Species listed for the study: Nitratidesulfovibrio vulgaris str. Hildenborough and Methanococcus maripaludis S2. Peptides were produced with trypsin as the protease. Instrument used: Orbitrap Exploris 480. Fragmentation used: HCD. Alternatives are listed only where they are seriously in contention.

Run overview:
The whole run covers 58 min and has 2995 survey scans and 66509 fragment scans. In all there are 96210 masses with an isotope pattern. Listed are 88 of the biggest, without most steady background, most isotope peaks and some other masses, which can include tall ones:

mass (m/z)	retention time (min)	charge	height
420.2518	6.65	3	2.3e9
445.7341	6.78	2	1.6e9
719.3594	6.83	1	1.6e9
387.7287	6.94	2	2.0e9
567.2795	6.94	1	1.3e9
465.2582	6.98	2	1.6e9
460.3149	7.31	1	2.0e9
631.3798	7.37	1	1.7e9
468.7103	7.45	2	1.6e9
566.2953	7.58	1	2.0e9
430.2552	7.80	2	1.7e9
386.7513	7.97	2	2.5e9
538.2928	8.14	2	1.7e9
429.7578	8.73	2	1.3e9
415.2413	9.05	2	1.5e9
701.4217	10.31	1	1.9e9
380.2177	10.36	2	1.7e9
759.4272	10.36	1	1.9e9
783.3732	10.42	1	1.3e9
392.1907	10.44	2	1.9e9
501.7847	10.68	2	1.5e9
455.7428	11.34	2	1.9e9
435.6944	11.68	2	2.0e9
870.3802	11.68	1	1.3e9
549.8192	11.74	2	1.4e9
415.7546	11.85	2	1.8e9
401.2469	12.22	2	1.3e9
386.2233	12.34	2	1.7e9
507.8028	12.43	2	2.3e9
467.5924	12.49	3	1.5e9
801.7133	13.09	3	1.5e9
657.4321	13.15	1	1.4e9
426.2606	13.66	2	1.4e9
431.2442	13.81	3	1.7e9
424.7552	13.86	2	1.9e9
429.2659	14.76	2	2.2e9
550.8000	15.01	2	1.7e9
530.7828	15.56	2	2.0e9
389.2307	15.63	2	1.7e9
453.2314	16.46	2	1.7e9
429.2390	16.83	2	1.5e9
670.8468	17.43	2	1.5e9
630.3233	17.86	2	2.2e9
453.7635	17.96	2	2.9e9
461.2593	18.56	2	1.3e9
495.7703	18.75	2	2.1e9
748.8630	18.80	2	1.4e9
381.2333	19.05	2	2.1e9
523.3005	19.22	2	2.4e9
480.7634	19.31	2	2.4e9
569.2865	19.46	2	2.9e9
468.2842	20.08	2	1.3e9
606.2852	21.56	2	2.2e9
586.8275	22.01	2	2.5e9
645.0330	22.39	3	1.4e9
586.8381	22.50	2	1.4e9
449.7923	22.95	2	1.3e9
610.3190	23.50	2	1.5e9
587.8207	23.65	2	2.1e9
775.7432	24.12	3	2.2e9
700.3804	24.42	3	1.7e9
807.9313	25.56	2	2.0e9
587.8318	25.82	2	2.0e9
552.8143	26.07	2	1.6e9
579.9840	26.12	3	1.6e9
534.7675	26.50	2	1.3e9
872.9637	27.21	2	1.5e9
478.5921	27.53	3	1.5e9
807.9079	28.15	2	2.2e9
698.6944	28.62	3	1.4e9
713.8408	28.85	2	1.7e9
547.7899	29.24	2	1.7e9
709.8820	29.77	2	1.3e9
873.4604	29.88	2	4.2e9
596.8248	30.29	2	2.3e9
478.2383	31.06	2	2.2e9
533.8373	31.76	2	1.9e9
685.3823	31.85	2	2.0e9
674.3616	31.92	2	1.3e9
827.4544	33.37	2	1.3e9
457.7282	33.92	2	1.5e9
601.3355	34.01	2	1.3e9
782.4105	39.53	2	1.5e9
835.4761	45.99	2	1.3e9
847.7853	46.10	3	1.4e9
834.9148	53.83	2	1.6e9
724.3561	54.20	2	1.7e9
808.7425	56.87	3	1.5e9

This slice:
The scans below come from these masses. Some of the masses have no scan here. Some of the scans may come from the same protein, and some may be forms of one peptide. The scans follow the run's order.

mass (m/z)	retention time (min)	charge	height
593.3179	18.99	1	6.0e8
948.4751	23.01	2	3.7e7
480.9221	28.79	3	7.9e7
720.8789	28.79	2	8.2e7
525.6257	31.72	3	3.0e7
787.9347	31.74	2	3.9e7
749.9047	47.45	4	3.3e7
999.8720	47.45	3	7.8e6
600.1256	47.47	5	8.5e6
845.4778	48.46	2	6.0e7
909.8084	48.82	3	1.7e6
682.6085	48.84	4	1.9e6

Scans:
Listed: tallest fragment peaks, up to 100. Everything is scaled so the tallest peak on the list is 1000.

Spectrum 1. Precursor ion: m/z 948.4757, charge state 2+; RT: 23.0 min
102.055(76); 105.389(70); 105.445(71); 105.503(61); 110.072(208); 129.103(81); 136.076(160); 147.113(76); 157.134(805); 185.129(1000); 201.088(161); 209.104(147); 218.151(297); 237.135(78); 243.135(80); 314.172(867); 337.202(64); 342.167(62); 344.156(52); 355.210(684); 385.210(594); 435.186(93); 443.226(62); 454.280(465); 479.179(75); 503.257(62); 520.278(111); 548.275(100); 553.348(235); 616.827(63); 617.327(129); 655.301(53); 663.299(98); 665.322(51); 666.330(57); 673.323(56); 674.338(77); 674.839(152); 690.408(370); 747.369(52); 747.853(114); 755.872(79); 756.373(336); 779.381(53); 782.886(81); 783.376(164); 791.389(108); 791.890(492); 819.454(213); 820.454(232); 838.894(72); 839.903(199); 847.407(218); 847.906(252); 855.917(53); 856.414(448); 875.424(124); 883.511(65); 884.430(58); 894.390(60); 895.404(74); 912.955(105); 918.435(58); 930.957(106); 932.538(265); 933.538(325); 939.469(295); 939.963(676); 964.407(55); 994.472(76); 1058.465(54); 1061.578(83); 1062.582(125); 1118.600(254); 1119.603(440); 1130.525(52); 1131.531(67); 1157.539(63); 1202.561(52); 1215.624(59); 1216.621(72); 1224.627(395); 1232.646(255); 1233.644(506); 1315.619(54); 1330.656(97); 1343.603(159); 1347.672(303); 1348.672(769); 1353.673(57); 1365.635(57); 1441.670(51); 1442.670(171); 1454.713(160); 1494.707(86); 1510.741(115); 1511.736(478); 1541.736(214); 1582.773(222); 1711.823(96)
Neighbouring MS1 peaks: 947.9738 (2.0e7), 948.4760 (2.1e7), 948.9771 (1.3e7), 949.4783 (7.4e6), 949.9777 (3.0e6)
Labelled peaks:
147.113: y1 +K
218.151: y2 +A
355.210: y3 +H
454.280: y4 +V
553.348: y5 +V
690.408: y6 +H
819.454: y7 +E
932.538: y8 +L
1061.578: y9 +E
1118.600: y10 +G
1233.644: y11 +N(+0.98)
617.327: y11^2+
1348.672: y12 +D
674.839: y12^2+
1511.736: y13 +Y
756.373: y13^2+
1582.773: y14 +A
791.890: y14^2+
1711.823: y15 +E
856.414: y15^2+
912.955: y16^2+ +L
185.129: b2 +AL
314.172: b3 +E
385.210: b4 +A
548.275: b5 +Y
663.299: b6 +D
964.407: b9 +N(+0.98)GE
1343.603: b12 +LEH
1442.670: b13 +V
1541.736: b14 +V
839.903: b15^2+ +H
875.424: b16^2+ +A
129.103: y1-H2O
337.202: y3-H2O
1215.624: y11-H2O
1216.621: y11-NH3
1330.656: y12-H2O
666.330: y12-NH3^2+
1494.707: y13-NH3
747.369: y13-H2O^2+
747.853: y13-NH3^2+
782.886: y14-H2O^2+
783.376: y14-NH3^2+
847.407: y15-H2O^2+
847.906: y15-NH3^2+
157.134: a2
939.469: precursor-H2O^2+
939.963: precursor-NH3^2+
201.088: EA internal
209.104: HA internal
237.135: HV internal
243.135: LE internal
479.179: EAYD internal
102.055: immonium E
110.072: immonium H
136.076: immonium Y
Proposed peptides:
#1 ALEAYDN(+0.98)GELEHVVHAK - 75%
#2 ALEAYDNGELEHVVHAK as its M+1 isotope - 15%

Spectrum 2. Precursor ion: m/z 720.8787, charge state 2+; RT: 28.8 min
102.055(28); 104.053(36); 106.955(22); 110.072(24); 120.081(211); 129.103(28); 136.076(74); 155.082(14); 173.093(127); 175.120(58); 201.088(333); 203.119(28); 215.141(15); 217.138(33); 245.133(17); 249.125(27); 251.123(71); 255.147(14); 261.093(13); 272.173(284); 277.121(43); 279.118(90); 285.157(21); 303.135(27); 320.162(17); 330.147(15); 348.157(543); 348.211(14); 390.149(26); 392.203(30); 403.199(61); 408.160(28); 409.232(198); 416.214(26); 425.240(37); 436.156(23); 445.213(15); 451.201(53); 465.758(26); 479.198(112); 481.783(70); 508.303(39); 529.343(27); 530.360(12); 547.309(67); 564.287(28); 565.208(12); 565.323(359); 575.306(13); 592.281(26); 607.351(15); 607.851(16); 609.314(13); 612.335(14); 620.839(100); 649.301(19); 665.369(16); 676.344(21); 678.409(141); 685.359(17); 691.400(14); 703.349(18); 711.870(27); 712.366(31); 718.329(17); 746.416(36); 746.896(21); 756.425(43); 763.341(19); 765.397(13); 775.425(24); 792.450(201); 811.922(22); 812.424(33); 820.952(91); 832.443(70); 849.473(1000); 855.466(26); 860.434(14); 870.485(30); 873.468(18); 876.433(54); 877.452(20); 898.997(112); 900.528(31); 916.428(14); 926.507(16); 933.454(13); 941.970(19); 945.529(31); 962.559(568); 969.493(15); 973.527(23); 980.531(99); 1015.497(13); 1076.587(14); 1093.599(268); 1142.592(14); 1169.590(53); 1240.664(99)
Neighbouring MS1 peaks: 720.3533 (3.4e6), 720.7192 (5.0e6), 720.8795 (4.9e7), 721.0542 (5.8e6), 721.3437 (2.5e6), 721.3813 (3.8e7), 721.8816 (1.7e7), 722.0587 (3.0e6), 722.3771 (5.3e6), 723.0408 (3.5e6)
Labelled peaks:
175.120: y1 +R
272.173: y2 +P
409.232: y3 +H
508.303: y4 +V
565.323: y5 +G
678.409: y6 +I
792.450: y7 +N
849.473: y8 +G
425.240: y8^2+
962.559: y9 +L
481.783: y9^2+
1093.599: y10 +M
1240.664: y11 +F
620.839: y11^2+
685.359: y12^2+ +E
201.088: b2 +AE
348.157: b3 +F
479.198: b4 +M
592.281: b5 +L
649.301: b6 +G
763.341: b7 +N
876.433: b8 +I
933.454: b9 +G
1169.590: b11 +VH
255.147: y2-NH3
392.203: y3-NH3
775.425: y7-NH3
832.443: y8-NH3
945.529: y9-NH3
330.147: b3-H2O
916.428: b9-NH3
1015.497: b10-NH3
173.093: a2
320.162: a3
451.201: a4
564.287: a5
711.870: precursor-H2O^2+
712.366: precursor-NH3^2+
217.138: ML-CO internal
245.133: ML internal
249.125: EF-CO internal
251.123: FM-CO internal
277.121: EF internal
279.118: FM internal
285.157: LGN internal
390.149: EFM-H2O internal
408.160: EFM internal
102.055: immonium E
104.053: immonium M
110.072: immonium H
120.081: immonium F
Proposed peptides:
#1 AEFMLGNIGVHPR - 99%

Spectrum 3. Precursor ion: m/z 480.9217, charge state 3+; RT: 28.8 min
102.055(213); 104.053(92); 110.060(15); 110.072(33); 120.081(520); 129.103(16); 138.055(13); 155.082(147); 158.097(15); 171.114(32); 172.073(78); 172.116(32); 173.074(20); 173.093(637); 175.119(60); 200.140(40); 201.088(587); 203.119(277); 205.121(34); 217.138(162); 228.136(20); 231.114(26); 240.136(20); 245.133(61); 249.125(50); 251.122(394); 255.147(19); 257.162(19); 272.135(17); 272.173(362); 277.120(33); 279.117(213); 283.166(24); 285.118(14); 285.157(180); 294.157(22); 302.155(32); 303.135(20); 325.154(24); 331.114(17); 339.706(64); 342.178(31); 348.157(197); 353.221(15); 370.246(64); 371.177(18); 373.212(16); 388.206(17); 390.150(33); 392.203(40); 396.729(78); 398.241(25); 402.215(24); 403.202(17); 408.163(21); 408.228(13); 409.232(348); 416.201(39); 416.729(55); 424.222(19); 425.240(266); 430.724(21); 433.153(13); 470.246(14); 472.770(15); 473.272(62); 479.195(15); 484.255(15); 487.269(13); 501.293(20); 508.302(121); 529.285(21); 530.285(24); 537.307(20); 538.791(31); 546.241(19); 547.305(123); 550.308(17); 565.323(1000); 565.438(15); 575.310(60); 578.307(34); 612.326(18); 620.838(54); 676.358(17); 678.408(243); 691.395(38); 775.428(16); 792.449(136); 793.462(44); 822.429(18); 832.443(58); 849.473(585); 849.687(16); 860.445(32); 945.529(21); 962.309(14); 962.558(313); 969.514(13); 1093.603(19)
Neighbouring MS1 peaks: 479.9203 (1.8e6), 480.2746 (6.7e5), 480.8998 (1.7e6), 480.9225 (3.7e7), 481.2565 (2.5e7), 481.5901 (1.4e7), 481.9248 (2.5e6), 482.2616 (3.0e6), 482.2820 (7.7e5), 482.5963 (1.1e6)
Same neutral mass as scan 2, in a different charge state and at about the same time. Shared peaks include scan 2's y5, y6, y7, y8, y8^2+, y9, y10 and y11^2+.
Labelled peaks:
175.119: y1 +R
272.173: y2 +P
409.232: y3 +H
205.121: y3^2+
508.302: y4 +V
565.323: y5 +G
283.166: y5^2+
678.408: y6 +I
339.706: y6^2+
792.449: y7 +N
396.729: y7^2+
849.473: y8 +G
425.240: y8^2+
962.558: y9 +L
1093.603: y10 +M
547.305: y10^2+
620.838: y11^2+ +F
201.088: b2 +AE
348.157: b3 +F
479.195: b4 +M
255.147: y2-NH3
392.203: y3-NH3
775.428: y7-NH3
832.443: y8-NH3
416.729: y8-NH3^2+
945.529: y9-NH3
473.272: y9-NH3^2+
538.791: y10-NH3^2+
612.326: y11-NH3^2+
676.358: y12-H2O^2+
173.093: a2
171.114: LG internal
172.073: GN internal
200.140: NI-CO internal
217.138: ML-CO internal
228.136: NI internal
245.133: ML internal
249.125: EF-CO internal
251.122: FM-CO internal
277.120: EF internal
279.117: FM internal
285.157: LGN internal
294.157: GVH internal
302.155: MLG internal
342.178: GNIG internal
390.150: EFM-H2O internal
398.241: LGNI internal
408.163: EFM internal
416.201: MLGN internal
102.055: immonium E
104.053: immonium M
110.072: immonium H
120.081: immonium F
Proposed peptides:
#1 AEFMLGNIGVHPR - 99%

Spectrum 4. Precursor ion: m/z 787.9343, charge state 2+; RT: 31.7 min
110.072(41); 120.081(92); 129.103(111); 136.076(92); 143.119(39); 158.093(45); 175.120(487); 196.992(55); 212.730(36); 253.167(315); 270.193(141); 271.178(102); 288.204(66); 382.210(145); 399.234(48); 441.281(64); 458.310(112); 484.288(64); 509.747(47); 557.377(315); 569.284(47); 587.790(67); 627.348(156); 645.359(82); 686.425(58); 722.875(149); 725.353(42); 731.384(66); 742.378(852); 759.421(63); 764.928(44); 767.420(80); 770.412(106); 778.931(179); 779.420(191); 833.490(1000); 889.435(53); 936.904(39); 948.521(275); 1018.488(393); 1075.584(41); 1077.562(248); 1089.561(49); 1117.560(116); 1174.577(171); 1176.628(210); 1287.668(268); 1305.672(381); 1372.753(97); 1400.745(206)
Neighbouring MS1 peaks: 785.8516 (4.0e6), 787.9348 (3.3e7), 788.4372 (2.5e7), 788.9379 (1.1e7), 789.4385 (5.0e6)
Labelled peaks:
175.120: y1 +R
288.204: y2 +L
458.310: y4 +GL
557.377: y5 +V
686.425: y6 +E
833.490: y7 +F
948.521: y8 +D
1077.562: y9 +E
1176.628: y10 +V
1305.672: y11 +E
731.384: y12^2+ +R
270.193: b2 +LR
399.234: b3 +E
627.348: b5 +VE
742.378: b6 +D
1018.488: b8 +FE
509.747: b8^2+
1117.560: b9 +V
1174.577: b10 +G
587.790: b10^2+
1287.668: b11 +L
1400.745: b12 +L
158.093: y1-NH3
271.178: y2-NH3
441.281: y4-NH3
722.875: y12-NH3^2+
253.167: b2-NH3
382.210: b3-NH3
725.353: b6-NH3
1089.561: a9
1372.753: a12
778.931: precursor-H2O^2+
779.420: precursor-NH3^2+
120.081: immonium F
Proposed peptides:
#1 LREVEDFEVGLLR - 99%

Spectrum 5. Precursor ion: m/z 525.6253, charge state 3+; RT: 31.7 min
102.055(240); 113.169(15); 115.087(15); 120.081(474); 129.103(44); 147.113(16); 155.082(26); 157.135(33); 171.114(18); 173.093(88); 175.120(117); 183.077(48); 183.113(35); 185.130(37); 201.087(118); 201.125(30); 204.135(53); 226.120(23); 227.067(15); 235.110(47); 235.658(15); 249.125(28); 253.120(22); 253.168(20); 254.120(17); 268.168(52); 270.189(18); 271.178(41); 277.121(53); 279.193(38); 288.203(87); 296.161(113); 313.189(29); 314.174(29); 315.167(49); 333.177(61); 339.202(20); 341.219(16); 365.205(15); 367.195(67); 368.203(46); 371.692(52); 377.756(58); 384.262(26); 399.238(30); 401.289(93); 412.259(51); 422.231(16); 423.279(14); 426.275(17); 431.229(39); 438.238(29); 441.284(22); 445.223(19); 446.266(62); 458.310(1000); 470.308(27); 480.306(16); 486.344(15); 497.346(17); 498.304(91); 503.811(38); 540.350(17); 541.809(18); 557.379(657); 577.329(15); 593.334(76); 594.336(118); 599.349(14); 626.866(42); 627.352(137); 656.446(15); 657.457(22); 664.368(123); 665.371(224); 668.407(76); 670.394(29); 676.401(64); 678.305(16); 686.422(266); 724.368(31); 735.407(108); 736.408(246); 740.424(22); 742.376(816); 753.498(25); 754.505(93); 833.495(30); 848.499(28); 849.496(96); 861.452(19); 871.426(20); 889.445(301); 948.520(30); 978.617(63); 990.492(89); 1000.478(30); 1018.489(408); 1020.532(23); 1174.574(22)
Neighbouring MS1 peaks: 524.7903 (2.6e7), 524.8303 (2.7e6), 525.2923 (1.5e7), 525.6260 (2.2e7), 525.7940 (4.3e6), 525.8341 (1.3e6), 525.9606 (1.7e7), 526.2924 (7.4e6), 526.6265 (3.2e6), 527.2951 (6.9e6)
The same neutral mass as scan 4, in a different charge state and at about the same time. Shared peaks include that scan's b10, y1, y2, y4, y5, y6, y7 and y8.
Labelled peaks:
175.120: y1 +R
288.203: y2 +L
401.289: y3 +L
458.310: y4 +G
557.379: y5 +V
279.193: y5^2+
686.422: y6 +E
833.495: y7 +F
948.520: y8 +D
399.238: b3 +LRE
498.304: b4 +V
627.352: b5 +E
314.174: b5^2+
742.376: b6 +D
371.692: b6^2+
889.445: b7 +F
445.223: b7^2+
1018.489: b8 +E
1174.574: b10 +VG
271.178: y2-NH3
384.262: y3-NH3
441.284: y4-NH3
540.350: y5-NH3
668.407: y6-H2O
253.168: b2-NH3
724.368: b6-H2O
871.426: b7-H2O
1000.478: b8-H2O
470.308: a4
599.349: a5
861.452: a7
990.492: a8
171.114: GL internal
249.125: FE-CO internal
277.121: FE internal
102.055: immonium E
120.081: immonium F
Proposed peptides:
#1 LREVEDFEVGLLR - 99%
Likely co-fragmented peptide: EALAAFIEGK (2+, m/z 524.79): y1 147.113, b2 201.087, y2 204.135, y3 333.177, y4 446.266, y5 593.334, y6 664.368, y7 735.407

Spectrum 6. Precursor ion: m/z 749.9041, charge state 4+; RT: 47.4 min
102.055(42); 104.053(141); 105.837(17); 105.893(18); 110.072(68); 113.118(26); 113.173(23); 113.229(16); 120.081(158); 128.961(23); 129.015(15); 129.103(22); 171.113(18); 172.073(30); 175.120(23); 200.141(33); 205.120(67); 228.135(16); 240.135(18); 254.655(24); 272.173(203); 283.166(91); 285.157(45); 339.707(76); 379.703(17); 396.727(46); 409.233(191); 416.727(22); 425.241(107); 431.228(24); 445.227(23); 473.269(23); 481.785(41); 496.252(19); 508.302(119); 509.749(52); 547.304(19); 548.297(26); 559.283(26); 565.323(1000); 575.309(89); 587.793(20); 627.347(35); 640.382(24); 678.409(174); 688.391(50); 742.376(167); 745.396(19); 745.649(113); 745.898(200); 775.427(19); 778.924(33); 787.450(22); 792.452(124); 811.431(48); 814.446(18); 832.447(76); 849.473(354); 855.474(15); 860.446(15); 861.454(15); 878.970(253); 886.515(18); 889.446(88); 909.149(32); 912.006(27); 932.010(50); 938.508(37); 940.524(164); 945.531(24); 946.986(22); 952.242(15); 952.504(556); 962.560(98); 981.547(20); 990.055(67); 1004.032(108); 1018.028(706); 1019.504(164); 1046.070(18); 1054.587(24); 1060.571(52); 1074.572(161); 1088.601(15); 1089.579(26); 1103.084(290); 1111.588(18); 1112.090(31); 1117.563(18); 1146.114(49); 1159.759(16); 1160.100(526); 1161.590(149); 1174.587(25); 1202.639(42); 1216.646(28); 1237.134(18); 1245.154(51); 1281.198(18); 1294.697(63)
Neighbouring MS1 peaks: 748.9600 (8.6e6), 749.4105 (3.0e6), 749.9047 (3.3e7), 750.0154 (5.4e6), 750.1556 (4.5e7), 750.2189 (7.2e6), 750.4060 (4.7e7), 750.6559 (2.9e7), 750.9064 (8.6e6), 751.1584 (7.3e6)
Against scan 5, the neutral mass is about 1421.73 Da heavier. Recurring here: scan 5's b5, b6, b7, b7^2+, b10 and y1. Shifted by that mass, divided by the ion's charge: scan 5's y5^2+ to 990.055 (y18^2+ here).
Labelled peaks:
175.120: y1 +R
272.173: y2 +P
409.233: y3 +H
205.120: y3^2+
508.302: y4 +V
254.655: y4^2+
565.323: y5 +G
283.166: y5^2+
678.409: y6 +I
339.707: y6^2+
792.452: y7 +N
396.727: y7^2+
849.473: y8 +G
425.241: y8^2+
962.560: y9 +L
481.785: y9^2+
547.304: y10^2+ +M
855.474: y15^2+
912.006: y16^2+ +L
940.524: y17^2+ +G
990.055: y18^2+ +V
1054.587: y19^2+ +E
627.347: b5
742.376: b6 +D
889.446: b7 +F
445.227: b7^2+
509.749: b8^2+ +E
1117.563: b9 +V
559.283: b9^2+
1174.587: b10 +G
587.793: b10^2+
778.924: b13^2+ +LLR
814.446: b14^2+ +A
878.970: b15^2+ +E
952.504: b16^2+ +F
1018.028: b17^2+ +M
1074.572: b18^2+ +L
1103.084: b19^2+ +G
1160.100: b20^2+ +N
1216.646: b21^2+ +I
811.431: b21^3+
1245.154: b22^2+ +G
1294.697: b23^2+ +V
909.149: b24^3+ +H
548.297: y5-NH3
775.427: y7-NH3
832.447: y8-NH3
416.727: y8-NH3^2+
945.531: y9-NH3
473.269: y9-NH3^2+
932.010: y17-NH3^2+
981.547: y18-NH3^2+
1046.070: y19-NH3^2+
861.454: a7
745.396: precursor-H2O^4+
745.649: precursor-NH3^4+
171.113: GL internal
172.073: GN internal
200.141: NI-CO internal
228.135: NI internal
285.157: LGN internal
102.055: immonium E
104.053: immonium M
110.072: immonium H
120.081: immonium F
745.898: precursor-NH3^4+ isotope
Proposed peptides:
#1 LREVEDFEVGLLRAEFMLGNIGVHPR - 99%

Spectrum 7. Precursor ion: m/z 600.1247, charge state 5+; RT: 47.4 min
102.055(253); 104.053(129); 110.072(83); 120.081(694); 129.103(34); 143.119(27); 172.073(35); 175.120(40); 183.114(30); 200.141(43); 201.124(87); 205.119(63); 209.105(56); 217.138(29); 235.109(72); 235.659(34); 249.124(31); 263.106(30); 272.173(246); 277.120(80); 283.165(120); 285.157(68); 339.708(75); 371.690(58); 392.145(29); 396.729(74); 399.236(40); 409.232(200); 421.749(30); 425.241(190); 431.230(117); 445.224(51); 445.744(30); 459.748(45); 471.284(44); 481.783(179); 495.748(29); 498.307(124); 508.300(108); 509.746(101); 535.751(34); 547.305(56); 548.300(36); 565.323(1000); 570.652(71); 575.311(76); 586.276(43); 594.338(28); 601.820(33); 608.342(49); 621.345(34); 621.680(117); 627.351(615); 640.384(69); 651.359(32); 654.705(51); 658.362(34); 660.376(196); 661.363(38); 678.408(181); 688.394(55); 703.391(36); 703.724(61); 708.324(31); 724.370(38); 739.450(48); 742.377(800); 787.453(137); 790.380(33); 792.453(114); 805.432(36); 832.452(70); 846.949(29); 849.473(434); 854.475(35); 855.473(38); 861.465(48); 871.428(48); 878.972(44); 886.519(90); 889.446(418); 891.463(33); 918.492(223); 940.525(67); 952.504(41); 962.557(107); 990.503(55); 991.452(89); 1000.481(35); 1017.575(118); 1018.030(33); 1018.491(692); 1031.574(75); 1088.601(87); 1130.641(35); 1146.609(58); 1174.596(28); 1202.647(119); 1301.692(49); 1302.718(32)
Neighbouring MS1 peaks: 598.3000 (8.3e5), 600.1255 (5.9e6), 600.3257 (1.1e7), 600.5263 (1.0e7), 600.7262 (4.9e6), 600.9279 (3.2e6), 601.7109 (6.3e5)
Same neutral mass as scan 6, in a different charge state and at about the same time. Shared peaks include scan 6's y7^2+, y8, y8^2+, y9, y9^2+, y10^2+, y15^2+ and y17^2+.
Labelled peaks:
175.120: y1 +R
272.173: y2 +P
409.232: y3 +H
205.119: y3^2+
508.300: y4 +V
565.323: y5 +G
283.165: y5^2+
678.408: y6 +I
339.708: y6^2+
792.453: y7 +N
396.729: y7^2+
849.473: y8 +G
425.241: y8^2+
962.557: y9 +L
481.783: y9^2+
547.305: y10^2+ +M
855.473: y15^2+
570.652: y15^3+
608.342: y16^3+ +L
940.525: y17^2+ +G
660.376: y18^3+ +V
703.391: y19^3+ +E
399.236: b3 +LRE
498.307: b4 +V
627.351: b5 +E
742.377: b6 +D
371.690: b6^2+
889.446: b7 +F
445.224: b7^2+
1018.491: b8 +E
509.746: b8^2+
878.972: b15^2+
952.504: b16^2+ +F
1018.030: b17^2+ +M
548.300: y5-NH3
832.452: y8-NH3
724.370: b6-H2O
871.428: b7-H2O
1000.481: b8-H2O
172.073: GN internal
235.109: DF-CO internal
249.124: FE-CO internal
263.106: DF internal
277.120: FE internal
285.157: LGN internal
392.145: EDF internal
102.055: immonium E
104.053: immonium M
110.072: immonium H
120.081: immonium F
703.724: y19^3+ isotope
Proposed peptides:
#1 LREVEDFEVGLLRAEFMLGNIGVHPR - 99%

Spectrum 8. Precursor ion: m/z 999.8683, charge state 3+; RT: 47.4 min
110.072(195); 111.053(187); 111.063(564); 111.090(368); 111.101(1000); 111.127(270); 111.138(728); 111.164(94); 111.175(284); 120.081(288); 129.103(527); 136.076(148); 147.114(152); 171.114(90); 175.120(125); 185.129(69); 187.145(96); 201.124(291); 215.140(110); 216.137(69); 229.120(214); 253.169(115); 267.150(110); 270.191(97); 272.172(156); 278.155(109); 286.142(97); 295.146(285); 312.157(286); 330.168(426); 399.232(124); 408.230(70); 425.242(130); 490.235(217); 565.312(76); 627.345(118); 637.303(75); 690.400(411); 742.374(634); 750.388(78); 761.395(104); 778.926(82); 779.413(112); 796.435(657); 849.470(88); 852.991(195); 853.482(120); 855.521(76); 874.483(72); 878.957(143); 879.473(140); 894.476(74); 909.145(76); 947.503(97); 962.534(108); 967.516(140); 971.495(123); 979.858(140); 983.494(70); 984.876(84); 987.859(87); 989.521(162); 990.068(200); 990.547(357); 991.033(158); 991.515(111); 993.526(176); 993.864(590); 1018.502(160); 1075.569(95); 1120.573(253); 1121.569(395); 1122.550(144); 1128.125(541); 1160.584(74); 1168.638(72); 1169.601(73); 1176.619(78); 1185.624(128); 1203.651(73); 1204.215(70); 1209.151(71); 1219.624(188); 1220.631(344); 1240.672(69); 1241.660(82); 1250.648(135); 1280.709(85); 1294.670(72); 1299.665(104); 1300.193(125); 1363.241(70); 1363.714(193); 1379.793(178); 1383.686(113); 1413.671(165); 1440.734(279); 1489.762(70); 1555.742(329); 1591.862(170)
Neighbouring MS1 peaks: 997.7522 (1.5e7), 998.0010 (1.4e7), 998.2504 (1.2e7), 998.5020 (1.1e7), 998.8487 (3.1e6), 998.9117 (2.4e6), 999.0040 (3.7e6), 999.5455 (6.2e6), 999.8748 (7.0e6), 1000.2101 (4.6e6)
Labelled peaks:
175.120: y1 +R
272.172: y2 +P
565.312: y5 +GVH
849.470: y8 +GNI
425.242: y8^2+
962.534: y9 +L
1240.672: y11 +FM
1440.734: y13 +AE
990.068: y18^2+
1128.125: y20^2+ +FE
1185.624: y21^2+ +D
1299.665: y23^2+ +VE
270.191: b2 +LR
399.232: b3 +E
627.345: b5 +VE
742.374: b6 +D
1018.502: b8 +FE
778.926: b13^2+
878.957: b15^2+ +AE
1294.670: b23^2+
1176.619: y21-H2O^2+
253.169: b2-NH3
993.526: precursor-H2O^3+
993.864: precursor-NH3^3+
286.142: EVG internal
110.072: immonium H
120.081: immonium F
Proposed peptides:
#1 LREVEDFEVGLLRAEFMLGNIGVHPR as its M+1 isotope - 99%

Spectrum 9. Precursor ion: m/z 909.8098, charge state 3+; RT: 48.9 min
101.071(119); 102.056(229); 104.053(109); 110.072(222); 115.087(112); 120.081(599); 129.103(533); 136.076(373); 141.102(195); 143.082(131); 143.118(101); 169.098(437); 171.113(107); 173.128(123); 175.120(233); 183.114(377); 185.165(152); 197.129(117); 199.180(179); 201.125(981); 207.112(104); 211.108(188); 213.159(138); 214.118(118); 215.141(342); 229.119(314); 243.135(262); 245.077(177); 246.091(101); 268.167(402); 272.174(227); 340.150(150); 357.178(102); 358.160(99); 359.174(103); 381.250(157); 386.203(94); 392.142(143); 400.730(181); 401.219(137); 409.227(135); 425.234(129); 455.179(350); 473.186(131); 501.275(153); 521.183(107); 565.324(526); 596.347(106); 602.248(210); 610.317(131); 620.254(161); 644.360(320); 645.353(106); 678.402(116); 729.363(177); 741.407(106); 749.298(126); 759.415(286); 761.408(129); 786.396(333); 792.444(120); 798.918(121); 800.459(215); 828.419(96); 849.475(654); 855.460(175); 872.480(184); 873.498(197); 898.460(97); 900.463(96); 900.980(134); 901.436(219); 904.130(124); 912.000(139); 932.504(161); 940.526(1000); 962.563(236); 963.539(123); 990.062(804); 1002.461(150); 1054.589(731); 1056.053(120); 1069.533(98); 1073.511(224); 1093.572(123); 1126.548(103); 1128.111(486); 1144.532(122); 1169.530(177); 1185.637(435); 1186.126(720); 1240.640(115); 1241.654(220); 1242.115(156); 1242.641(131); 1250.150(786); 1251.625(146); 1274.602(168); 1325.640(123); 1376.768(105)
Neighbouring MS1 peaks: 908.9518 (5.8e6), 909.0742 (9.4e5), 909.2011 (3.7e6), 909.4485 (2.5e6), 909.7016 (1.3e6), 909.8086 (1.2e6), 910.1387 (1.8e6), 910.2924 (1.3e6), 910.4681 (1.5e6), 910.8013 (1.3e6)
Compared with scan 7, this peptide measures about 269.18 Da lighter. Shared peaks include scan 7's y5, y6, y7, y8, y8^2+, y9, y15^2+ and y17^2+. Moved by the same mass: that scan's b6 to 473.186 (b4 here), b7 to 620.254 (b5 here), b8 to 749.298 (b6 here).
Labelled peaks:
175.120: y1 +R
272.174: y2 +P
409.227: y3 +H
565.324: y5 +GV
678.402: y6 +I
792.444: y7 +N
849.475: y8 +G
425.234: y8^2+
962.563: y9 +L
1093.572: y10 +M
1240.640: y11 +F
798.918: y14^2+ +RAE
855.460: y15^2+ +L
912.000: y16^2+ +L
940.526: y17^2+ +G
990.062: y18^2+ +V
1054.589: y19^2+ +E
1128.111: y20^2+ +F
1185.637: y21^2+ +D
1250.150: y22^2+ +E
229.119: b2 +EV
358.160: b3 +E
473.186: b4 +D
620.254: b5 +F
749.298: b6 +E
1241.654: y22-NH3^2+
211.108: b2-H2O
340.150: b3-H2O
455.179: b4-H2O
602.248: b5-H2O
1073.511: b19-NH3^2+
102.056: a1
201.125: a2
904.130: precursor-NH3^3+
143.118: GL-CO internal
171.113: GL internal
245.077: ED internal
392.142: EDF internal
104.053: immonium M
110.072: immonium H
120.081: immonium F
Proposed peptides:
#1 EVEDFEVGLLRAEFMLGNIGVHPR - 99%
Likely co-fragmented peptide: NMITGAAQMDGAIIVVAATDGPMPQTR (3+, m/z 910.46): b2 246.091, b3 359.174, y4 501.275, y7 786.396, y9 1002.461, y11 1144.532

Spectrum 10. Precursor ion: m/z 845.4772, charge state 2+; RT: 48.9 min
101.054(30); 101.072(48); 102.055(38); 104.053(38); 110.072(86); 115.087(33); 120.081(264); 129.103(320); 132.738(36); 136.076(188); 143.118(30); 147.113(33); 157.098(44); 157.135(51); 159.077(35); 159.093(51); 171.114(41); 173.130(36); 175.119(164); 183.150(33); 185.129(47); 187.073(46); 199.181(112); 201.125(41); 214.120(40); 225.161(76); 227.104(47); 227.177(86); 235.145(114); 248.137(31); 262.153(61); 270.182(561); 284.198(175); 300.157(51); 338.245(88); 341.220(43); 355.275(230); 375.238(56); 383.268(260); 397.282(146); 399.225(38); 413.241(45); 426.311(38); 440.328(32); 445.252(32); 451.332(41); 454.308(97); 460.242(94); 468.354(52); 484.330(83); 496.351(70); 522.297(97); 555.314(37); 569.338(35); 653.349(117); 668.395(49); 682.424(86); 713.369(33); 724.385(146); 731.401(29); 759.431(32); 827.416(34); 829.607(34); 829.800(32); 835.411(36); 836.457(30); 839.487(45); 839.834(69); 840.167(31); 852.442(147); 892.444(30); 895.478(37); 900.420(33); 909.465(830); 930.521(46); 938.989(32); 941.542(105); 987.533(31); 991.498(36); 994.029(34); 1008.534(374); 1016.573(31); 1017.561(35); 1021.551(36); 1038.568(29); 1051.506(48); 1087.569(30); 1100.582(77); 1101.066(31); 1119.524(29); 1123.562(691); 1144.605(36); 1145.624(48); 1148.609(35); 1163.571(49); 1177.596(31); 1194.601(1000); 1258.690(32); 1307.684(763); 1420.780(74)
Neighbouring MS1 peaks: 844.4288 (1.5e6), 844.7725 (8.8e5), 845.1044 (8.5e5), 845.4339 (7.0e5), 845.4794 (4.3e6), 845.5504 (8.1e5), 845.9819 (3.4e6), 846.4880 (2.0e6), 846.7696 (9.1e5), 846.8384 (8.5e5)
Labelled peaks:
175.119: y1 +R
262.153: y2 +S
375.238: y3 +L
653.349: y5 +MF
724.385: y6 +A
852.442: y7 +Q
909.465: y8 +G
1008.534: y9 +V
1123.562: y10 +D
1194.601: y11 +A
1307.684: y12 +L
1420.780: y13 +I
157.098: b2 +VG
270.182: b3 +L
383.268: b4 +I
496.351: b5 +L
682.424: b7 +AD
835.411: y7-NH3
892.444: y8-NH3
991.498: y9-NH3
129.103: a2
468.354: a5
143.118: GL-CO internal
157.135: LA-CO internal
159.077: AD-CO internal
171.114: GL internal
173.130: LS-CO internal
185.129: LA internal
187.073: AD internal
199.181: LI-CO internal
201.125: LS internal
227.177: LI internal
284.198: GLI internal
300.157: LAD internal
397.282: GLIL internal
399.225: LADV internal
413.241: ILAD internal
101.072: immonium Q
104.053: immonium M
120.081: immonium F
Proposed peptides:
#1 VGLILADVGQAMFLSR - 99%

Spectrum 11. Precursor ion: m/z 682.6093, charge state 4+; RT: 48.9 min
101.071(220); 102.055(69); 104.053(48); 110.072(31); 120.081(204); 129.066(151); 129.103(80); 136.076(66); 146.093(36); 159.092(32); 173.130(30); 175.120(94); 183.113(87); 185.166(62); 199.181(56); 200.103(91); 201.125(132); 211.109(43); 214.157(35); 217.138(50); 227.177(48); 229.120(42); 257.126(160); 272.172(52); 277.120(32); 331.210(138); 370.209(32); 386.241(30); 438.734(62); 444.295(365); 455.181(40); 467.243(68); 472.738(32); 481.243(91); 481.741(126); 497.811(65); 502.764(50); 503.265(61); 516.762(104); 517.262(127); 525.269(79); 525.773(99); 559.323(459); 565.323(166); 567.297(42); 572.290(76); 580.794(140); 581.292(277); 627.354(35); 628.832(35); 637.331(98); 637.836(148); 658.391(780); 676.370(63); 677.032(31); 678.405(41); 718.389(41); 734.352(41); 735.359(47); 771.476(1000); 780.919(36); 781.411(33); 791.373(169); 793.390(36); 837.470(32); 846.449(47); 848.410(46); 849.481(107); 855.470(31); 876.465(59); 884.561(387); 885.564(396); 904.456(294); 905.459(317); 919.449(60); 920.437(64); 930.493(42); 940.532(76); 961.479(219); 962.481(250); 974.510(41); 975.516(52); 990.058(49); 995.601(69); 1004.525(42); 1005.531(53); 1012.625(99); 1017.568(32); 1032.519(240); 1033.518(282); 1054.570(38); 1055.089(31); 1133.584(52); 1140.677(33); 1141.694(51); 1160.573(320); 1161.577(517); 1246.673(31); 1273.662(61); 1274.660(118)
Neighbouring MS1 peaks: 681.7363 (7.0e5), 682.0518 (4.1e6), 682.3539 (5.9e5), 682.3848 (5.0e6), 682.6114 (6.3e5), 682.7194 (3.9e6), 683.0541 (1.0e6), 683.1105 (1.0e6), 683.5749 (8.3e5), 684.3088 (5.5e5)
Same neutral mass as scan 9, in a different charge state and at about the same time. Recurring here: scan 9's y2, y5, y6, y8, y15^2+, y17^2+, y18^2+ and y19^2+.
Labelled peaks:
175.120: y1 +R
272.172: y2 +P
565.323: y5 +GVH
678.405: y6 +I
849.481: y8 +GN
855.470: y15^2+
940.532: y17^2+ +GL
627.354: y17^3+
990.058: y18^2+ +V
1054.570: y19^2+ +E
229.120: b2 +EV
211.109: b2-H2O
455.181: b4-H2O
735.359: b13-H2O^2+
102.055: a1
201.125: a2
104.053: immonium M
110.072: immonium H
120.081: immonium F
Proposed peptides:
#1 EVEDFEVGLLRAEFMLGNIGVHPR - 90%
Likely co-fragmented peptide: ADLRDYGIGAQILVDLGVR (3+, m/z 682.05): y3 331.210, y4 444.295, y5 559.323, y6 658.391, b6 734.352, y7 771.476, b7 791.373, y8 884.561, b8 904.456, b9 961.479, y9 1012.625, b10 1032.519, y11 1140.677, b11 1160.573, b12 1273.662

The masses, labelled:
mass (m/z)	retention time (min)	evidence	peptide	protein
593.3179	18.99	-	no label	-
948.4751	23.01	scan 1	ALEAYDN(+0.98)GELEHVVHAK (uncertain)	Phosphoenolpyruvate synthase (Q72B07)
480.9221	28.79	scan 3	AEFMLGNIGVHPR	Phosphoenolpyruvate synthase (Q72B07)
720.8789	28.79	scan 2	AEFMLGNIGVHPR	Phosphoenolpyruvate synthase (Q72B07)
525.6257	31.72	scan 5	LREVEDFEVGLLR	Phosphoenolpyruvate synthase (Q72B07)
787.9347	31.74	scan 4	LREVEDFEVGLLR	Phosphoenolpyruvate synthase (Q72B07)
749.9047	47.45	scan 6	LREVEDFEVGLLRAEFMLGNIGVHPR	Phosphoenolpyruvate synthase (Q72B07)
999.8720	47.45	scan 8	LREVEDFEVGLLRAEFMLGNIGVHPR as its M+1 isotope	Phosphoenolpyruvate synthase (Q72B07)
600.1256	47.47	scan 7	LREVEDFEVGLLRAEFMLGNIGVHPR	Phosphoenolpyruvate synthase (Q72B07)
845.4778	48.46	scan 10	VGLILADVGQAMFLSR	Phosphoenolpyruvate synthase (Q72B07)
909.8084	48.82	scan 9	EVEDFEVGLLRAEFMLGNIGVHPR	Phosphoenolpyruvate synthase (Q72B07)
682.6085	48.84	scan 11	EVEDFEVGLLRAEFMLGNIGVHPR	Phosphoenolpyruvate synthase (Q72B07)

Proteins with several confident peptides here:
- Scans 1, 2, 3, 4, 5, 6, 7, 8, 9, 10 and 11: 6 peptides of Phosphoenolpyruvate synthase (DVU_1833, Q72B07, Nitratidesulfovibrio vulgaris). These scans cover residues 592-650 of its 1191 residues.